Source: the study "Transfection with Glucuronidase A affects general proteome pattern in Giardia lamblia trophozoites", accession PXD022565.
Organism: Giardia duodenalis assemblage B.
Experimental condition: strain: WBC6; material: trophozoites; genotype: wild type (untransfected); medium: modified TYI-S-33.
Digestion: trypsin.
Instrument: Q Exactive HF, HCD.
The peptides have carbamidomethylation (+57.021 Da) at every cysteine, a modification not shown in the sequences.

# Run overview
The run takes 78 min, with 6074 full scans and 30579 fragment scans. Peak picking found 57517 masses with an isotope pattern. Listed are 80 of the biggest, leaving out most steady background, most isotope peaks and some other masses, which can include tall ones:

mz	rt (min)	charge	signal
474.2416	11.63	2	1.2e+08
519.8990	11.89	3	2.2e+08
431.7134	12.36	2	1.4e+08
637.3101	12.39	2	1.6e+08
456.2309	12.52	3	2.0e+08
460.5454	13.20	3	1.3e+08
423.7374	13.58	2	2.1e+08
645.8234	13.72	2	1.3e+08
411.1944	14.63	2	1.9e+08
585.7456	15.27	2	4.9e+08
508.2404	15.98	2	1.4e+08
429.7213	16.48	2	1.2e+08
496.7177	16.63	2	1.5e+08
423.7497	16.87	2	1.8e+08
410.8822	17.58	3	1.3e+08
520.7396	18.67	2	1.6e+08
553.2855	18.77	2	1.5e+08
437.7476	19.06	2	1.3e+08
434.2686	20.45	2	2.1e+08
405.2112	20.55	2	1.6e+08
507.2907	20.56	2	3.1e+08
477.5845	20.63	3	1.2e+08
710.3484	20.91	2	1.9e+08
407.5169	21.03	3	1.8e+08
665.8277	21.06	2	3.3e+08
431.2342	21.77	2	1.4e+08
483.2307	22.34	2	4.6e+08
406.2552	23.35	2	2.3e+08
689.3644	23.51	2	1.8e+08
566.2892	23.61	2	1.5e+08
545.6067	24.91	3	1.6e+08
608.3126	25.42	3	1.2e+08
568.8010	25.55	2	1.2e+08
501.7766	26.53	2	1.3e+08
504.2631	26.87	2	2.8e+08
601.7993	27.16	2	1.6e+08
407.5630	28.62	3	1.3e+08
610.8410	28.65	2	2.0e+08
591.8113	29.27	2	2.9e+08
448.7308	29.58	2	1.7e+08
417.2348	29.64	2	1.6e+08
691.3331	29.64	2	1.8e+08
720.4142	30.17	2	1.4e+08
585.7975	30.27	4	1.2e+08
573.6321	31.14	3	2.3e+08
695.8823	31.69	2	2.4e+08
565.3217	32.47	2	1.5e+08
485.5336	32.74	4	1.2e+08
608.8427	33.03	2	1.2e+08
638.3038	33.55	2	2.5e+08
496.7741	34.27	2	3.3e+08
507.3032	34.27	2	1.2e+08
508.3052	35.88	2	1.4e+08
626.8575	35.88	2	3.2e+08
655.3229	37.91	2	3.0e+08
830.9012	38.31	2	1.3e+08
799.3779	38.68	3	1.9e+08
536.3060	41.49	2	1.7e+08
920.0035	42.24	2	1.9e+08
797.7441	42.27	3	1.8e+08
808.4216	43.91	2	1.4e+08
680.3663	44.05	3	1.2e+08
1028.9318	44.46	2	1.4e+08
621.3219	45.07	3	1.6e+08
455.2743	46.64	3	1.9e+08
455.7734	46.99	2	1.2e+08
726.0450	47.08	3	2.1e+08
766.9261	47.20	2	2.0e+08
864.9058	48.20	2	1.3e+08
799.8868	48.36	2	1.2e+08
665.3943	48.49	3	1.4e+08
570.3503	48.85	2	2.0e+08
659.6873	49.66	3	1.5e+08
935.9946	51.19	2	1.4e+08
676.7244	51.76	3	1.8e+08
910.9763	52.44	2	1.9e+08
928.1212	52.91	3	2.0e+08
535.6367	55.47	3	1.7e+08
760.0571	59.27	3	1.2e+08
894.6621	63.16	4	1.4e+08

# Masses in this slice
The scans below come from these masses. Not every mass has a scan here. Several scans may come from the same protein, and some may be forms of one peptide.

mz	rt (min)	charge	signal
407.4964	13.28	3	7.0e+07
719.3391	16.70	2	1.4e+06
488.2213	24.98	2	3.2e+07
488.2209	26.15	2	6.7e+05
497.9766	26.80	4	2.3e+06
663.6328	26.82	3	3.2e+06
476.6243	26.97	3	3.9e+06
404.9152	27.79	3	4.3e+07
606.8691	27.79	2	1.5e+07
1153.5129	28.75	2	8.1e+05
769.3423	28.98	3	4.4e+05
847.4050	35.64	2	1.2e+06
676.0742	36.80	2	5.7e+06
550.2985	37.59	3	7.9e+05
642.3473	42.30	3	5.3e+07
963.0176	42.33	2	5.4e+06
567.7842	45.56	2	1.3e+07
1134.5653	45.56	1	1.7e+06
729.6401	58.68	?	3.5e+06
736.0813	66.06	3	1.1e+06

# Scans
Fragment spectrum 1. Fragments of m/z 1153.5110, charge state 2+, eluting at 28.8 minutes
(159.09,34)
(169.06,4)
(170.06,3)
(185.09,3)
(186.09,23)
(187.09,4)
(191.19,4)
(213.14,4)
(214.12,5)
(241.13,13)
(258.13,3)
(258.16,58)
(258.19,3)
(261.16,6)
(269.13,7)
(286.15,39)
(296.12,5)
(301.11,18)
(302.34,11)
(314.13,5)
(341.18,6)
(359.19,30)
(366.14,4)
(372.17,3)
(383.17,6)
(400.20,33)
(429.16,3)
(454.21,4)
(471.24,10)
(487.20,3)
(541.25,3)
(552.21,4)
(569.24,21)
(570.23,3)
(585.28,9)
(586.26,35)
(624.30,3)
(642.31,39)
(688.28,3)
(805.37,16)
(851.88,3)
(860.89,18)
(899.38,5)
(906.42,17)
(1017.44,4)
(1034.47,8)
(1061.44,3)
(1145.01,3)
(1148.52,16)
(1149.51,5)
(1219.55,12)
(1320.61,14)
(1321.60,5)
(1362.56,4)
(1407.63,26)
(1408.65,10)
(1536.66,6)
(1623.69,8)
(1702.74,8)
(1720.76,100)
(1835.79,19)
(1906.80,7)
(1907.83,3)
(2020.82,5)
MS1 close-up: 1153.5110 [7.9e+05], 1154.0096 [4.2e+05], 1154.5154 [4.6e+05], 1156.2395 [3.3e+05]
Annotation:
imm W	159.09
internal PS	185.09
internal NA	186.09
internal VN	214.12
a2	258.16
b2	286.15
internal PSE-H2O	296.12
internal NAD	301.11
internal PSE	314.13
y3-H2O	341.18
y3	359.19
b3-NH3	383.17
b3	400.20
internal DPSE	429.16
b4-NH3	454.21
b4	471.24
b5-NH3	569.24
y5	585.28
b5	586.26
y6-H2O	624.30
y6	642.31
y7	805.37
y16-H2O++	851.88
y16++	860.89
b8	899.38
y8	906.42
y9-NH3	1017.44
y9	1034.47
prec-NH3++	1145.01
y10	1148.52
y11	1219.55
y12	1320.61
y13	1407.63
y14	1536.66
y15	1623.69
y16-H2O	1702.74
y16	1720.76
y17	1835.79
y18	1906.80
Rank 1: WVNADPSESTANQTYGPEPDK (high, 99%)

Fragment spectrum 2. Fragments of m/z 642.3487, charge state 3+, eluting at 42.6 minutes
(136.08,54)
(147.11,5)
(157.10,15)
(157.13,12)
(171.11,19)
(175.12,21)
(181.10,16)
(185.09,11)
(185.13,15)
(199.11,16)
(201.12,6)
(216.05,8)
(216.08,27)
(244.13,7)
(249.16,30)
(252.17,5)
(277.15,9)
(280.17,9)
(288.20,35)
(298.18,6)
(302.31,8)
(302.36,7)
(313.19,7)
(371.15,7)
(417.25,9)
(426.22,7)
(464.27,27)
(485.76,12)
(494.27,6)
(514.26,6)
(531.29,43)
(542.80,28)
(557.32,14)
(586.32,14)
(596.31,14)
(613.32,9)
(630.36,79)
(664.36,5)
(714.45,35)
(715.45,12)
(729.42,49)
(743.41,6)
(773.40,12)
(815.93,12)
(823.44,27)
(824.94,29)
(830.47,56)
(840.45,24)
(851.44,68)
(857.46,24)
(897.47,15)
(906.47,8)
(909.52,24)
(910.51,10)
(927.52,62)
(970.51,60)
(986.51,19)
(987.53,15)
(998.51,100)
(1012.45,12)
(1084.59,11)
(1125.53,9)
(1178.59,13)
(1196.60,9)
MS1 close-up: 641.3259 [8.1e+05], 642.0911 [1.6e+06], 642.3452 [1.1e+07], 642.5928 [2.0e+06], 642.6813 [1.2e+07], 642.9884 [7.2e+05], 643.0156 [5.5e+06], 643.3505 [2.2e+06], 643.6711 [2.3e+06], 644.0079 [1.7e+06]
Annotation:
imm Y	136.08
internal PS-CO	157.10
internal PT-CO	171.11
y1	175.12
internal PT-H2O	181.10
internal PS	185.09
internal PT	199.11
internal TV	201.12
a2	249.16
b2	277.15
internal PTV-H2O	280.17
y2	288.20
internal PTV	298.18
internal VVN	313.19
y3	417.25
b7++	426.22
y8++	464.27
y4-NH3	514.26
y4	531.29
b4	596.31
y5	630.36
y6	729.42
y13++	743.41
y14-H2O++	815.93
a7	823.44
y14++	824.94
y7	830.47
b7	851.44
y15-H2O++	897.47
y15++	906.47
y8-H2O	909.52
y8	927.52
a8	970.51
b8	998.51
b10-H2O	1178.59
b10	1196.60
Rank 1: LYYRPSAFPTVVNEIR (high, 99%)

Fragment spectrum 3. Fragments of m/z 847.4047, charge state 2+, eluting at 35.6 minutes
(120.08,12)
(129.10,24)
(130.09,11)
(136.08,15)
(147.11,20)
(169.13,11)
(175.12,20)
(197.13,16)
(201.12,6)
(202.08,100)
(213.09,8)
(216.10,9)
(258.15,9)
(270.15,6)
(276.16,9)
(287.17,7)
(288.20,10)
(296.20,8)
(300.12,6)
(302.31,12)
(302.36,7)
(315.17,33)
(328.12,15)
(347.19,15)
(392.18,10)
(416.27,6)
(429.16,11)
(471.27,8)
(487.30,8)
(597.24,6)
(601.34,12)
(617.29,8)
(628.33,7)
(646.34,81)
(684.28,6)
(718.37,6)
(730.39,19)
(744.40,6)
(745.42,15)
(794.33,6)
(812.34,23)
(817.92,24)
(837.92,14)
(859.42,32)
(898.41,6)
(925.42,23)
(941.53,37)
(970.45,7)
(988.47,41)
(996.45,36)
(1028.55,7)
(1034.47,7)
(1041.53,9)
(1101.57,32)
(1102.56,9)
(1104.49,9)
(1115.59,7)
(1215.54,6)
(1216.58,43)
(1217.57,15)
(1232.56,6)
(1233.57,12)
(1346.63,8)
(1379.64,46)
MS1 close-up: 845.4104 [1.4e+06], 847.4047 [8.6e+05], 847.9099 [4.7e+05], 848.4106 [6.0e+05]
Annotation:
imm Y	136.08
y1	175.12
b2	202.08
a3	287.17
y2	288.20
b3	315.17
internal IYD	392.18
y3	416.27
y4	487.30
y5	601.34
y6	730.39
y7	859.42
y8-H2O	970.45
y8	988.47
y9	1101.57
y10	1216.58
y11	1379.64
Rank 1: SNIYDLEEENAQLR (high, 99%)

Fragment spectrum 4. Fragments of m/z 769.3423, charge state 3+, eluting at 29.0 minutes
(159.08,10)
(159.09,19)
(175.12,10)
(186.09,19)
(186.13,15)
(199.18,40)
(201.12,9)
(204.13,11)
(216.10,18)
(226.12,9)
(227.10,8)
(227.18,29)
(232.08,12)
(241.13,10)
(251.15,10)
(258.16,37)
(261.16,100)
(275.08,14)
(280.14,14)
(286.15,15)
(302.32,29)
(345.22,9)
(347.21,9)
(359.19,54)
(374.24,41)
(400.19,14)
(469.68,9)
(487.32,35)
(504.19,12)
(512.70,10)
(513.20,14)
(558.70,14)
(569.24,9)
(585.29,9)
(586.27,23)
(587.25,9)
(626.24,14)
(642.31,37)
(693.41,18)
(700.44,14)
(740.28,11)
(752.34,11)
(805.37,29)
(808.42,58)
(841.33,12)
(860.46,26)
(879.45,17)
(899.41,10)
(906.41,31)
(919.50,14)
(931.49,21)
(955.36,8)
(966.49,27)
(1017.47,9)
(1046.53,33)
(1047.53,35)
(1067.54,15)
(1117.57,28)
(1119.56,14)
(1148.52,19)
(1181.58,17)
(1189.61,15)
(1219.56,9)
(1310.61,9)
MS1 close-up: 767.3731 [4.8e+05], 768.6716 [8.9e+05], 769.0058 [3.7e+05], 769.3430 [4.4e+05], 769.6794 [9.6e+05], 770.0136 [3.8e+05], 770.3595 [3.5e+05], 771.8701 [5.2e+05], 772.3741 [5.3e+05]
The same neutral mass as scan 1, in a different charge state and at about the same time. Shared peaks include scan 1's b5, y3, y5, y6, y7, y8, y10 and y11.
Annotation:
imm W	159.09
a2	258.16
b2	286.15
y3	359.19
b3	400.19
b5-NH3	569.24
y5	585.29
b5	586.27
y6	642.31
b7-H2O	752.34
y7	805.37
y8	906.41
y9-NH3	1017.47
y10	1148.52
y11	1219.56
Rank 1: WVNADPSESTANQTYGPEPDK (high, 99%)
Apparently also in the isolation window: AAHCADNTNCAADACNVLIGGK (3+, m/z 768.34): y2 204.13, y3 261.16, b3 280.14, y4 374.24, y5 487.32, b6 626.24, y7 700.44, b7 740.28, b8 841.33, y8 860.46, y10 1046.53, y11 1117.57

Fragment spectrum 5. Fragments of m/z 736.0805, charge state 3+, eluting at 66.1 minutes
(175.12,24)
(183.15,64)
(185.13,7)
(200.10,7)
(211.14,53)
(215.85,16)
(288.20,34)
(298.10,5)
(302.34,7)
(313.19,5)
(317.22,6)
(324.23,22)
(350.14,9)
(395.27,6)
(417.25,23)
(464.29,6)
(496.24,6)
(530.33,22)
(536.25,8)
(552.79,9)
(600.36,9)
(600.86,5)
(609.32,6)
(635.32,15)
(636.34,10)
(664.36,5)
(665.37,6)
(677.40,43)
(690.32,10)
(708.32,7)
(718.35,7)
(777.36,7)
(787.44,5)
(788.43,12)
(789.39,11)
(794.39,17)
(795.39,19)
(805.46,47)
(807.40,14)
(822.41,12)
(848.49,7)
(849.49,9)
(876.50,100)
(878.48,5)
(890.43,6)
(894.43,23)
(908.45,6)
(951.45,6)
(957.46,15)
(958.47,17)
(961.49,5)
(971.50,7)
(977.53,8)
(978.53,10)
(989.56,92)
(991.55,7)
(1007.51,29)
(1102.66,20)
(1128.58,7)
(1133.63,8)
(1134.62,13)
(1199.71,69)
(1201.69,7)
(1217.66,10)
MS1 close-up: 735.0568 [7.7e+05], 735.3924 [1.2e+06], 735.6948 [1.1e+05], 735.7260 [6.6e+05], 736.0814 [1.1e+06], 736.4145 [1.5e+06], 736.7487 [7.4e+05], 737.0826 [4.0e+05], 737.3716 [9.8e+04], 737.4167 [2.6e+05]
Annotation:
y1	175.12
internal LP-CO	183.15
internal LA	185.13
internal AQ	200.10
internal LP	211.14
y2	288.20
internal LAQ	313.19
internal LPI	324.23
internal PHD	350.14
internal PILA	395.27
y3	417.25
y4	530.33
b5	536.25
b11++	552.79
y10++	600.36
b6	635.32
y5	677.40
b7-H2O	718.35
y6-H2O	787.44
y6-NH3	788.43
b8-H2O	789.39
y6	805.46
b8	807.40
y7	876.50
b9	894.43
b10	1007.51
y9	1102.66
y10	1199.71
b12	1217.66
Rank 1: VSPHDVTASLPILAQFLELR (high, 99%)
Apparently also in the isolation window: HCVVIGAGYIGVELAEAFGLK (3+, m/z 735.06): b2 298.10, y3 317.22, y4 464.29, b4 496.24, b5 609.32, y6 664.36, y8 848.49, b9 957.46, y9 977.53, y11 1133.63

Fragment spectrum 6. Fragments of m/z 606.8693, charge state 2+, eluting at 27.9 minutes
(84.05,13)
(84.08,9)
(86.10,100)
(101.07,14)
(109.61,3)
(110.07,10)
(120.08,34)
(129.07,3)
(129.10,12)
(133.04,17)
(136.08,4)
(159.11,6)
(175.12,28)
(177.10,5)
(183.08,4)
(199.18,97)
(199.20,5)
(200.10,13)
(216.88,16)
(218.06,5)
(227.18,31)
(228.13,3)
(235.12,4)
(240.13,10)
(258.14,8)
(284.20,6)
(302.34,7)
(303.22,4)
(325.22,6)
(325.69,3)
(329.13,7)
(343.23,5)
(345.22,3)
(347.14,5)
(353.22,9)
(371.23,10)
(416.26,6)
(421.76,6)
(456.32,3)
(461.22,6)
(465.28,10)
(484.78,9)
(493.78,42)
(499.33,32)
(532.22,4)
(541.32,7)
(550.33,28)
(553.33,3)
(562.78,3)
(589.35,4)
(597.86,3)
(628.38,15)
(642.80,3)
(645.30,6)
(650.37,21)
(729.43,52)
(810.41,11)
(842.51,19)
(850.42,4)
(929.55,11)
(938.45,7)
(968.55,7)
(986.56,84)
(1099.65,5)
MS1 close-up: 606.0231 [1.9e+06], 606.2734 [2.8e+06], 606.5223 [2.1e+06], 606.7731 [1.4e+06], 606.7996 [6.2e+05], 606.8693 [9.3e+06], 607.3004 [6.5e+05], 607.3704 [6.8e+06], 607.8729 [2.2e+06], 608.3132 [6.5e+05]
Annotation:
imm E-H2O	84.05
imm K-NH3	84.08
imm L/I	86.10
y1	175.12
a2	199.18
b2	227.18
b3	284.20
y2	303.22
internal PVK	325.22
a4	343.23
b4-H2O	353.22
b4	371.23
y7++	421.76
y8++	465.28
y9-H2O++	484.78
y9++	493.78
y4	499.33
y10-H2O++	541.32
y10++	550.33
prec-H2O++	597.86
y5	628.38
y6	729.43
y7	842.51
y8	929.55
y9-H2O	968.55
y9	986.56
y10	1099.65
Rank 1: LLGSLTEPVKR (high, 99%)
Apparently also in the isolation window: KENCIQCGFCSVQCPHAAVR (4+, m/z 606.02): b2 258.14, y4 416.26, b4 532.22, b5 645.30, y6 650.37, y7 810.41

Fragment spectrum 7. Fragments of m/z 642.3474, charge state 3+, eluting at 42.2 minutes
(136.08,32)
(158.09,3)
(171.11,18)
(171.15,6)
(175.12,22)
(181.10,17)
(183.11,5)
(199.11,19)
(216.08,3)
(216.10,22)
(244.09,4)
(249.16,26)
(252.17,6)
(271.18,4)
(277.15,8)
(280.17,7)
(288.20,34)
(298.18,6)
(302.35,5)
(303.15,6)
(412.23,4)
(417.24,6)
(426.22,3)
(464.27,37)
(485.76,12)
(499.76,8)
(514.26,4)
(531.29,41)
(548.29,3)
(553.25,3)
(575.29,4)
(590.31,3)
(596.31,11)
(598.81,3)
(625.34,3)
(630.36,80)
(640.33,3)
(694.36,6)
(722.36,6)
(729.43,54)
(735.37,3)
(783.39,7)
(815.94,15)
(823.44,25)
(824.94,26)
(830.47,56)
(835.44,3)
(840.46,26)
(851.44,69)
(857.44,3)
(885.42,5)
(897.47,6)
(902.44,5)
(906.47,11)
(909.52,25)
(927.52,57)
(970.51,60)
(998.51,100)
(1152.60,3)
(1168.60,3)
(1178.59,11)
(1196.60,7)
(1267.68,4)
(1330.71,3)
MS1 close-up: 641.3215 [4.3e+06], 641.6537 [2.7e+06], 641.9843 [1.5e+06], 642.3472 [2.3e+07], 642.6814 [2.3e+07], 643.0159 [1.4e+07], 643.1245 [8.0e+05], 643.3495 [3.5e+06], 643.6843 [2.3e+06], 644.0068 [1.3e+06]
The same precursor as scan 2 and at about the same time. Recurring here: scan 2's y4, y5, y6, y7, y8, y8++, y14++ and y15++.
Annotation:
imm Y	136.08
y1-NH3	158.09
internal PT-CO	171.11
y1	175.12
internal PT-H2O	181.10
internal PT	199.11
internal NE	244.09
a2	249.16
y2-NH3	271.18
b2	277.15
internal PTV-H2O	280.17
y2	288.20
internal PTV	298.18
a3	412.23
y3	417.24
b7++	426.22
y8++	464.27
b8++	499.76
y4-NH3	514.26
y4	531.29
b9++	548.29
b4	596.31
b10++	598.81
y5	630.36
internal PTVVNE	640.33
y6	729.43
y14-H2O++	815.94
a7	823.44
y14++	824.94
y7	830.47
b7	851.44
y15-H2O++	897.47
y15++	906.47
y8-H2O	909.52
y8	927.52
a8	970.51
b8	998.51
b10-H2O	1178.59
b10	1196.60
Rank 1: LYYRPSAFPTVVNEIR (high, 99%)

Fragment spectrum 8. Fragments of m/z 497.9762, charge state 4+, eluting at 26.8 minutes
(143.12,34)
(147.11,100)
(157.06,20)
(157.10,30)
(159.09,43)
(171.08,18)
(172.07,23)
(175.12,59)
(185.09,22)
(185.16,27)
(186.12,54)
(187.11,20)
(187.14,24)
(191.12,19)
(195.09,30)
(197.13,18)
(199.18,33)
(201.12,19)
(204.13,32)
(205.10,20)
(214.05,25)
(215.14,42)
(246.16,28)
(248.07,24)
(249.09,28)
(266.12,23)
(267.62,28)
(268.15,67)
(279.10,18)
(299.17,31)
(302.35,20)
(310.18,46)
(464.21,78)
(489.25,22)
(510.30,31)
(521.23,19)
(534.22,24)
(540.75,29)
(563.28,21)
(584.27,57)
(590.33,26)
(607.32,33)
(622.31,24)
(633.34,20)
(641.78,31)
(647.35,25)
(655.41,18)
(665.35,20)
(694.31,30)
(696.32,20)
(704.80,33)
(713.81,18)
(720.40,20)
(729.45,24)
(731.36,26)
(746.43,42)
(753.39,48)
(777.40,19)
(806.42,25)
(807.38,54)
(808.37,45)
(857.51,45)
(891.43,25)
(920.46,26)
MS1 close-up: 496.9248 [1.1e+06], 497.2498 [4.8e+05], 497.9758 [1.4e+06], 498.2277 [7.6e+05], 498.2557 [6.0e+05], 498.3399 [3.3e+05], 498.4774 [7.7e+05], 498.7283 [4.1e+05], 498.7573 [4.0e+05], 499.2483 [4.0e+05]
Annotation:
y1	147.11
b2	186.12
y2	310.18
b4	464.21
y4	510.30
y8++	540.75
b5	563.28
y9++	584.27
y10++	641.78
y5	647.35
y12-H2O++	704.80
y12++	713.81
y6	807.38
y7	920.46
Rank 1: GKYDVGSDSCICHSLYK (high, 99%)

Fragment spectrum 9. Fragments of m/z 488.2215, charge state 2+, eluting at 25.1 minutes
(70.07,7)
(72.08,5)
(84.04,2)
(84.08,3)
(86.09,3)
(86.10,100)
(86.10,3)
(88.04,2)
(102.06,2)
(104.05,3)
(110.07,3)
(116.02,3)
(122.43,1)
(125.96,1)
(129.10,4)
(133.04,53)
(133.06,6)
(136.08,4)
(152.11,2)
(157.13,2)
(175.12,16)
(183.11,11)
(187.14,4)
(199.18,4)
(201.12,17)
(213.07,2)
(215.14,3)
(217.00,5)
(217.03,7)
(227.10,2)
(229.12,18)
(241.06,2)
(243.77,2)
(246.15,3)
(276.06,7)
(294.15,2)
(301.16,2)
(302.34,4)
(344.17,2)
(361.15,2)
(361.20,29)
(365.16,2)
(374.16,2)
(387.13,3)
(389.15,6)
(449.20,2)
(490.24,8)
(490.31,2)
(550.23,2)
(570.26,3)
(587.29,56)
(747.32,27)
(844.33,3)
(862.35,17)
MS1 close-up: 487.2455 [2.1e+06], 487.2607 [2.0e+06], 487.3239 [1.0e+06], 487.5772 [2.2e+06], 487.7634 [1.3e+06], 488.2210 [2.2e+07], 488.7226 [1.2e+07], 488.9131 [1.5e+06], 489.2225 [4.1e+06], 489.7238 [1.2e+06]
Annotation:
imm P	70.07
imm E-H2O	84.04
imm L/I	86.10
imm D	88.04
imm E	102.06
imm C(cam)	133.04
y1	175.12
a2	201.12
internal PE	227.10
b2	229.12
internal DC	276.06
y4++	294.15
y2-NH3	344.17
a3	361.15
y2	361.20
y5-H2O++	365.16
y5++	374.16
internal CPE	387.13
b3	389.15
y3	490.24
y4-NH3	570.26
y4	587.29
y5	747.32
y6-H2O	844.33
y6	862.35
Rank 1: LDCPEWR (high, 99%)

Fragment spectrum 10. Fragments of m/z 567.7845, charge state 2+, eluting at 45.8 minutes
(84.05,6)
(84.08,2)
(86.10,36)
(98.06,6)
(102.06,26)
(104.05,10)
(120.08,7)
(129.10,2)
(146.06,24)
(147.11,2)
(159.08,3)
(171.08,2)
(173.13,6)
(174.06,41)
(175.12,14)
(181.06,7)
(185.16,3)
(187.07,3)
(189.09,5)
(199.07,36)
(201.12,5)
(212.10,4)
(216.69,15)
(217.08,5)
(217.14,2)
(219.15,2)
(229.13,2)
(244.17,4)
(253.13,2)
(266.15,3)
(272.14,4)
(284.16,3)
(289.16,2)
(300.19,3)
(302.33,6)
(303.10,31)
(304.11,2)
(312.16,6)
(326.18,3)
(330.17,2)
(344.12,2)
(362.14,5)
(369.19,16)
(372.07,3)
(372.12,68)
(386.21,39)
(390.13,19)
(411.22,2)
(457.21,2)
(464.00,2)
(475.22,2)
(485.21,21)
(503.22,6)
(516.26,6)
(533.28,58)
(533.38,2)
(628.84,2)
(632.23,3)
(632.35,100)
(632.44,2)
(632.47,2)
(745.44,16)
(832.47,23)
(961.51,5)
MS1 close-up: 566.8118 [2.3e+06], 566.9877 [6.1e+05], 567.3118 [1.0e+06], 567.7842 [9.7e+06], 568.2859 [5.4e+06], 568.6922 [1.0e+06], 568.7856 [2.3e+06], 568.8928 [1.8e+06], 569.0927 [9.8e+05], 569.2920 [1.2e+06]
Annotation:
imm E-H2O	84.05
imm L/I	86.10
imm E	102.06
imm M	104.05
imm F	120.08
a1	146.06
internal SI-CO	173.13
b1	174.06
y1	175.12
internal ES-CO	189.09
internal ES-H2O	199.07
internal SI	201.12
internal PN	212.10
internal ES	217.08
y2-NH3	272.14
y2	289.16
internal SIV	300.19
b2	303.10
internal ESI-H2O	312.16
internal ESI	330.17
a3	362.14
y3-NH3	369.19
b3-H2O	372.12
y3	386.21
b3	390.13
a4	475.22
b4-H2O	485.21
b4	503.22
y4-NH3	516.26
y4	533.28
y5	632.35
y6	745.44
y7	832.47
y8	961.51
Rank 1: [+42.0106]-MESIVFPNR (high, 99%)

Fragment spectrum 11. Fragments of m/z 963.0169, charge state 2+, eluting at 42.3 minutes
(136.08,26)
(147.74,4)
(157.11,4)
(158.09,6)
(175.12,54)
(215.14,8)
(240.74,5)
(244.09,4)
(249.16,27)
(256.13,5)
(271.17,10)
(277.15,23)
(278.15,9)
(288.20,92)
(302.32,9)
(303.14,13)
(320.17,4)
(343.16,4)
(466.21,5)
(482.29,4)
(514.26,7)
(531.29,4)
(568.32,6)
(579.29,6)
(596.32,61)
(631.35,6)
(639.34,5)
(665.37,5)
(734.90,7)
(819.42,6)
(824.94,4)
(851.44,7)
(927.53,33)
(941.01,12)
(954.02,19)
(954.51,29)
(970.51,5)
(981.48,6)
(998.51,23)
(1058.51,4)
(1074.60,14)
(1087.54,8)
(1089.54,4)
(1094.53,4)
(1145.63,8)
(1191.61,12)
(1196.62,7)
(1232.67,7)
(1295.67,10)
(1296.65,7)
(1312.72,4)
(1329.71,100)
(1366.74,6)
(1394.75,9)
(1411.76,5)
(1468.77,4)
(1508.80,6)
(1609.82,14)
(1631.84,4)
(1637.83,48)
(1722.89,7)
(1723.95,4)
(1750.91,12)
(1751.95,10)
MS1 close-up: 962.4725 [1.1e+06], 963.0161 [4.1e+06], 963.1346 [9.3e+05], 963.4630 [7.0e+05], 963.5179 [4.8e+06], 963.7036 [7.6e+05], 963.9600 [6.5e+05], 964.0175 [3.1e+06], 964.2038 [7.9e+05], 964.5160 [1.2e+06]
Same neutral mass as scan 7, at another charge and at about the same time. Shared peaks include that scan's b7, b8, b10, y1, y2, y4, y8 and y14++.
Annotation:
imm Y	136.08
y1-H2O	157.11
y1-NH3	158.09
y1	175.12
internal NE	244.09
a2	249.16
internal PSA	256.13
y2-NH3	271.17
b2	277.15
y2	288.20
internal YR	320.17
internal VNE	343.16
y4-NH3	514.26
y4	531.29
a4	568.32
b4-NH3	579.29
b4	596.32
b11-H2O++	639.34
y12++	665.37
y13-NH3++	734.90
b14++	819.42
y14++	824.94
b7	851.44
y8	927.53
prec-H2O++	954.02
prec-NH3++	954.51
a8	970.51
b8-NH3	981.48
b8	998.51
y9	1074.60
y10	1145.63
b10	1196.62
y11	1232.67
b11	1295.67
y12	1329.71
b12	1394.75
y13-NH3	1468.77
b13	1508.80
y14-NH3	1631.84
b14	1637.83
b15	1750.91
Rank 1: LYYRPSAFPTVVNEIR (high, 99%)

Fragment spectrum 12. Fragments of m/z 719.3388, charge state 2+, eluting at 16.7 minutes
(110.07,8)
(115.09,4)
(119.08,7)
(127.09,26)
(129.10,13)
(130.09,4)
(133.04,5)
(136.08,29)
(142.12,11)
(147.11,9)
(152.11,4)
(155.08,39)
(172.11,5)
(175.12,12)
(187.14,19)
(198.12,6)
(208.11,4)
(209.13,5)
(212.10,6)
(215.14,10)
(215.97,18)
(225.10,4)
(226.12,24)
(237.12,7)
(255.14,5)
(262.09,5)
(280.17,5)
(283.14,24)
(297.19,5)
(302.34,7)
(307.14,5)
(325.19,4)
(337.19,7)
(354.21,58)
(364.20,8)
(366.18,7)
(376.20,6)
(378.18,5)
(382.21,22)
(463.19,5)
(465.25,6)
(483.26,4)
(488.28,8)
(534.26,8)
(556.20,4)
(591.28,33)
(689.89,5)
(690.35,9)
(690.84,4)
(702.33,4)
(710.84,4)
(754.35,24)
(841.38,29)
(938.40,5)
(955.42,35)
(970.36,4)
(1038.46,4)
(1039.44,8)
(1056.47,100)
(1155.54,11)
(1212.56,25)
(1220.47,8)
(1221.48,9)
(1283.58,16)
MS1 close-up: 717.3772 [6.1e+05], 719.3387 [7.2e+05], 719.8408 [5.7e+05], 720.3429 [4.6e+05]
Annotation:
a2	127.09
imm Y	136.08
b2	155.08
y1	175.12
a3	198.12
b3-H2O	208.11
b3	226.12
a4	255.14
b4	283.14
internal PAGV	325.19
a5	354.21
b5-H2O	364.20
y3	376.20
b5	382.21
b6-H2O	465.25
b6	483.26
y5	534.26
y6	591.28
y7	754.35
y8	841.38
y9-NH3	938.40
y9	955.42
y10-H2O	1038.46
y10-NH3	1039.44
y10	1056.47
y11	1155.54
y12	1212.56
Rank 1: GPAGVTNSYGGTSNR (high, 99%)

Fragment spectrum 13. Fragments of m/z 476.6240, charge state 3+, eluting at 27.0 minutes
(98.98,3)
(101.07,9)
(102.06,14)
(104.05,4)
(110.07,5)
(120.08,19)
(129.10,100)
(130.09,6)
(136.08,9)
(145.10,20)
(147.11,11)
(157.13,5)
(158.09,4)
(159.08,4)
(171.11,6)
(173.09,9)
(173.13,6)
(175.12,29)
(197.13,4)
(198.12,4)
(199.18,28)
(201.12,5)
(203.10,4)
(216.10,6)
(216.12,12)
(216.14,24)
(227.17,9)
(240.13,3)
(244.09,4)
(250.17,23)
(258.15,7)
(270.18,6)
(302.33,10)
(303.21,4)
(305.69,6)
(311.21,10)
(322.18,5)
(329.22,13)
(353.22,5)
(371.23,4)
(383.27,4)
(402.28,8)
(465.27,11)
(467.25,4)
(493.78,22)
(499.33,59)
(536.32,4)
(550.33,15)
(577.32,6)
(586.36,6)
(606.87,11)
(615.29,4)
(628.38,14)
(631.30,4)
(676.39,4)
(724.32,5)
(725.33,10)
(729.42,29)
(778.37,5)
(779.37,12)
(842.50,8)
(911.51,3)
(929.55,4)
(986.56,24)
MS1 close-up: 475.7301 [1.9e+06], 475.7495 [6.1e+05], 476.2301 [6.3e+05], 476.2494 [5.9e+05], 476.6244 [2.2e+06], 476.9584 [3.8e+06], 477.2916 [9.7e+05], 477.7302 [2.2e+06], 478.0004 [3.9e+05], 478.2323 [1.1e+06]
Relative to scan 6, the neutral mass is about 215.13 Da heavier. Recurring here: that scan's y2, y4, y5, y6, y7, y9, y9++ and y10++. Shifted by that mass: scan 6's b4 to 586.36 (b6 here).
Annotation:
imm E	102.06
y1-NH3	158.09
internal LG	171.11
internal SL-CO	173.13
y1	175.12
internal PV	197.13
b2-H2O	198.12
internal LL-CO	199.18
internal SL	201.12
b2	216.14
internal LL	227.17
internal LGS-H2O	240.13
y4++	250.17
internal LGS	258.15
y2	303.21
y5-H2O++	305.69
b3-H2O	311.21
b3	329.22
internal LLGS	371.23
y3	402.28
b9++	465.27
y9++	493.78
y4	499.33
y10++	550.33
b6	586.36
y11++	606.87
y5	628.38
y6	729.42
y7	842.50
b9-H2O	911.51
y9	986.56
Rank 1: SKLLGSLTEPVKR (high, 99%)

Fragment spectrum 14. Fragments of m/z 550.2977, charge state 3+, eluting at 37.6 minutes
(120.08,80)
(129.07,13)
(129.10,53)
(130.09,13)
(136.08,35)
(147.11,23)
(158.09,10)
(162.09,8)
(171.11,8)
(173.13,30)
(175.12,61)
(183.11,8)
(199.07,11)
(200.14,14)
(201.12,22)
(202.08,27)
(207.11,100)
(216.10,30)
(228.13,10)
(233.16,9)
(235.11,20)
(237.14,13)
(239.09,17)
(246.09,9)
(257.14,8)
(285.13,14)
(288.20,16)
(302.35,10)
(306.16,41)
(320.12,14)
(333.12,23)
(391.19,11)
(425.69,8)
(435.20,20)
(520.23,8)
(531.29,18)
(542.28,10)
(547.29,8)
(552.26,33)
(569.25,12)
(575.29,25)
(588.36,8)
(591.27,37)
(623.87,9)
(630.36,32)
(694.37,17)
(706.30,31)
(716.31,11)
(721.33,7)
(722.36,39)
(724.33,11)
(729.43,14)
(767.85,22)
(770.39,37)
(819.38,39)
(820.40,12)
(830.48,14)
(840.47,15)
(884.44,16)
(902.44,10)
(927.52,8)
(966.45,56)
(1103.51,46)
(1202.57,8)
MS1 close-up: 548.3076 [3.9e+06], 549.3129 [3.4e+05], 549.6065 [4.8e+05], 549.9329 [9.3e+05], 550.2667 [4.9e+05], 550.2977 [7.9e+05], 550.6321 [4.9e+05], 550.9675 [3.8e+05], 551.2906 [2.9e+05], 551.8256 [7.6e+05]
Compared with scan 11, this peptide measures about 276.15 Da lighter. Shared peaks include scan 11's y1, y2, y4 and y8. Moved by the same mass: that scan's b7 to 575.29 (b5 here), b8 to 722.36 (b6 here).
Annotation:
imm F	120.08
imm Y	136.08
y1-NH3	158.09
y1	175.12
y4-H2O++	257.14
y2	288.20
y4	531.29
b5	575.29
y5	630.36
a6	694.37
b6	722.36
y6	729.43
y7	830.48
b8-H2O	902.44
y8	927.52
Rank 1: YRPSAFPTVVNEIR (high, 99%)

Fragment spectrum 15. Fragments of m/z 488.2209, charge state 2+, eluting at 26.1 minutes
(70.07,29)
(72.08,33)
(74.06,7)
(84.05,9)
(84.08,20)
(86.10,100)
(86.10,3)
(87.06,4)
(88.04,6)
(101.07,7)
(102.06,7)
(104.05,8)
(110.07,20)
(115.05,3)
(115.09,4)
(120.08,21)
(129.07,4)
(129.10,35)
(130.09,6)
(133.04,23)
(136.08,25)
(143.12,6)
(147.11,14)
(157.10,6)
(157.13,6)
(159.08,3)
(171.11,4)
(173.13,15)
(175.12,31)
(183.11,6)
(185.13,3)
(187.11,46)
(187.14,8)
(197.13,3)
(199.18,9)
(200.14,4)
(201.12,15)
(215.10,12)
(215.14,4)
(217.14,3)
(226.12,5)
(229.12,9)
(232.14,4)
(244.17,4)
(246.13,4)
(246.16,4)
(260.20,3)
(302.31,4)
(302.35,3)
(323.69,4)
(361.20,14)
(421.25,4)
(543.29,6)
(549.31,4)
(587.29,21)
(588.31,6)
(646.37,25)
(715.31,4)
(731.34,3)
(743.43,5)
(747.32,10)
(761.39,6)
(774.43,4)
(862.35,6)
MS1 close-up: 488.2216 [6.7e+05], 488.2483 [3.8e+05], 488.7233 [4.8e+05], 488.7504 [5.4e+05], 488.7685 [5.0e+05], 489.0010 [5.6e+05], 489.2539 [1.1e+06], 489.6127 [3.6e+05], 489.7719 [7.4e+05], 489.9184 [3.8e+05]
The same precursor as scan 9. The peaks in common include scan 9's b2, y1, y2, y4, y5 and y6.
Annotation:
imm P	70.07
imm E-H2O	84.05
imm L/I	86.10
imm D	88.04
imm E	102.06
imm C(cam)	133.04
y1	175.12
a2	201.12
b2	229.12
y2	361.20
y4	587.29
y5	747.32
y6	862.35
Rank 1: LDCPEWR (high, 99%)

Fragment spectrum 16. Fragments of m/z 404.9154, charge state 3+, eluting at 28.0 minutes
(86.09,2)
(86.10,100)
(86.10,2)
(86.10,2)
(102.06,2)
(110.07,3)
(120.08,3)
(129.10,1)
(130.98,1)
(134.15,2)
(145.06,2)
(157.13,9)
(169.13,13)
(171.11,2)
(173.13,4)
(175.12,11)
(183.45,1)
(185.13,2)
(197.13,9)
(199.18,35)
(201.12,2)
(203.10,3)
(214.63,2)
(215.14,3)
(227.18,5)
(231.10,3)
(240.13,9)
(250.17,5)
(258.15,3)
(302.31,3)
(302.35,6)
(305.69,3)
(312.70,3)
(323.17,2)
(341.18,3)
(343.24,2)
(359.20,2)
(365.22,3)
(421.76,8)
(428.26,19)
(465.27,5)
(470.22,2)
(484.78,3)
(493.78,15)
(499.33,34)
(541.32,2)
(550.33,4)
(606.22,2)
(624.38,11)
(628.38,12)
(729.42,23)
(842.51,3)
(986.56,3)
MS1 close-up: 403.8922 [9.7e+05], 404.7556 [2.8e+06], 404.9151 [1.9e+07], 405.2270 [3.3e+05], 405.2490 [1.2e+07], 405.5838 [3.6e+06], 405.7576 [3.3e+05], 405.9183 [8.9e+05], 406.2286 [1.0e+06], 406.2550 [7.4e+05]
The same neutral mass as scan 6, in a different charge state and at about the same time. The peaks in common include scan 6's y5, y6, y7, y7++, y8++, y9, y9++ and y10++.
Annotation:
imm L/I	86.10
imm E	102.06
internal GS	145.06
internal PV-CO	169.13
internal LG	171.11
internal SL-CO	173.13
y1	175.12
internal PV	197.13
a2	199.18
internal SL	201.12
internal TE-CO	203.10
internal LT	215.14
b2	227.18
internal TE	231.10
internal LGS-H2O	240.13
y4++	250.17
internal LGS	258.15
y5-H2O++	305.69
y6++	365.22
y7++	421.76
y8++	465.27
y9-H2O++	484.78
y9++	493.78
y4	499.33
y10-H2O++	541.32
y10++	550.33
y5	628.38
y6	729.42
y7	842.51
y9	986.56
Rank 1: LLGSLTEPVKR (high, 99%)

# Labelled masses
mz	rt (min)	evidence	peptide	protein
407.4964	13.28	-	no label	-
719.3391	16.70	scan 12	GPAGVTNSYGGTSNR	-
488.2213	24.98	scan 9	LDCPEWR	Antigen GTA-2 (A0A132NX99)
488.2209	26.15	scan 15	LDCPEWR	Antigen GTA-2 (A0A132NX99)
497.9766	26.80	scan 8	GKYDVGSDSCICHSLYK	-
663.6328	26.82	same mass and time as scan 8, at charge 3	GKYDVGSDSCICHSLYK	-
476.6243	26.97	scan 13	SKLLGSLTEPVKR	Antigen GTA-2 (A0A132NX99)
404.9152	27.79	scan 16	LLGSLTEPVKR	Antigen GTA-2 (A0A132NX99)
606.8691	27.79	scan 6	LLGSLTEPVKR	Antigen GTA-2 (A0A132NX99)
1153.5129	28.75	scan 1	WVNADPSESTANQTYGPEPDK	-
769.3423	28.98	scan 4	WVNADPSESTANQTYGPEPDK	-
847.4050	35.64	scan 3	SNIYDLEEENAQLR	-
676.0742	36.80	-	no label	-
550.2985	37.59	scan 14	YRPSAFPTVVNEIR	Antigen GTA-2 (A0A132NX99)
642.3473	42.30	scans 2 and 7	LYYRPSAFPTVVNEIR	Antigen GTA-2 (A0A132NX99)
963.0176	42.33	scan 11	LYYRPSAFPTVVNEIR	Antigen GTA-2 (A0A132NX99)
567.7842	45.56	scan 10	[+42.0106]-MESIVFPNR	Antigen GTA-2 (A0A132NX99)
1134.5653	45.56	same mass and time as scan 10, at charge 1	[+42.0106]-MESIVFPNR	Antigen GTA-2 (A0A132NX99)
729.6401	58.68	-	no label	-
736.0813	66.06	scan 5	VSPHDVTASLPILAQFLELR	-

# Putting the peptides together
- Scans 2, 6, 7, 9, 10, 11, 13, 14, 15 and 16: 6 peptides of Antigen GTA-2 (QR46_1338, A0A132NX99). These scans cover residues 5-29, 172-184 and 195-201 of its 229 residues.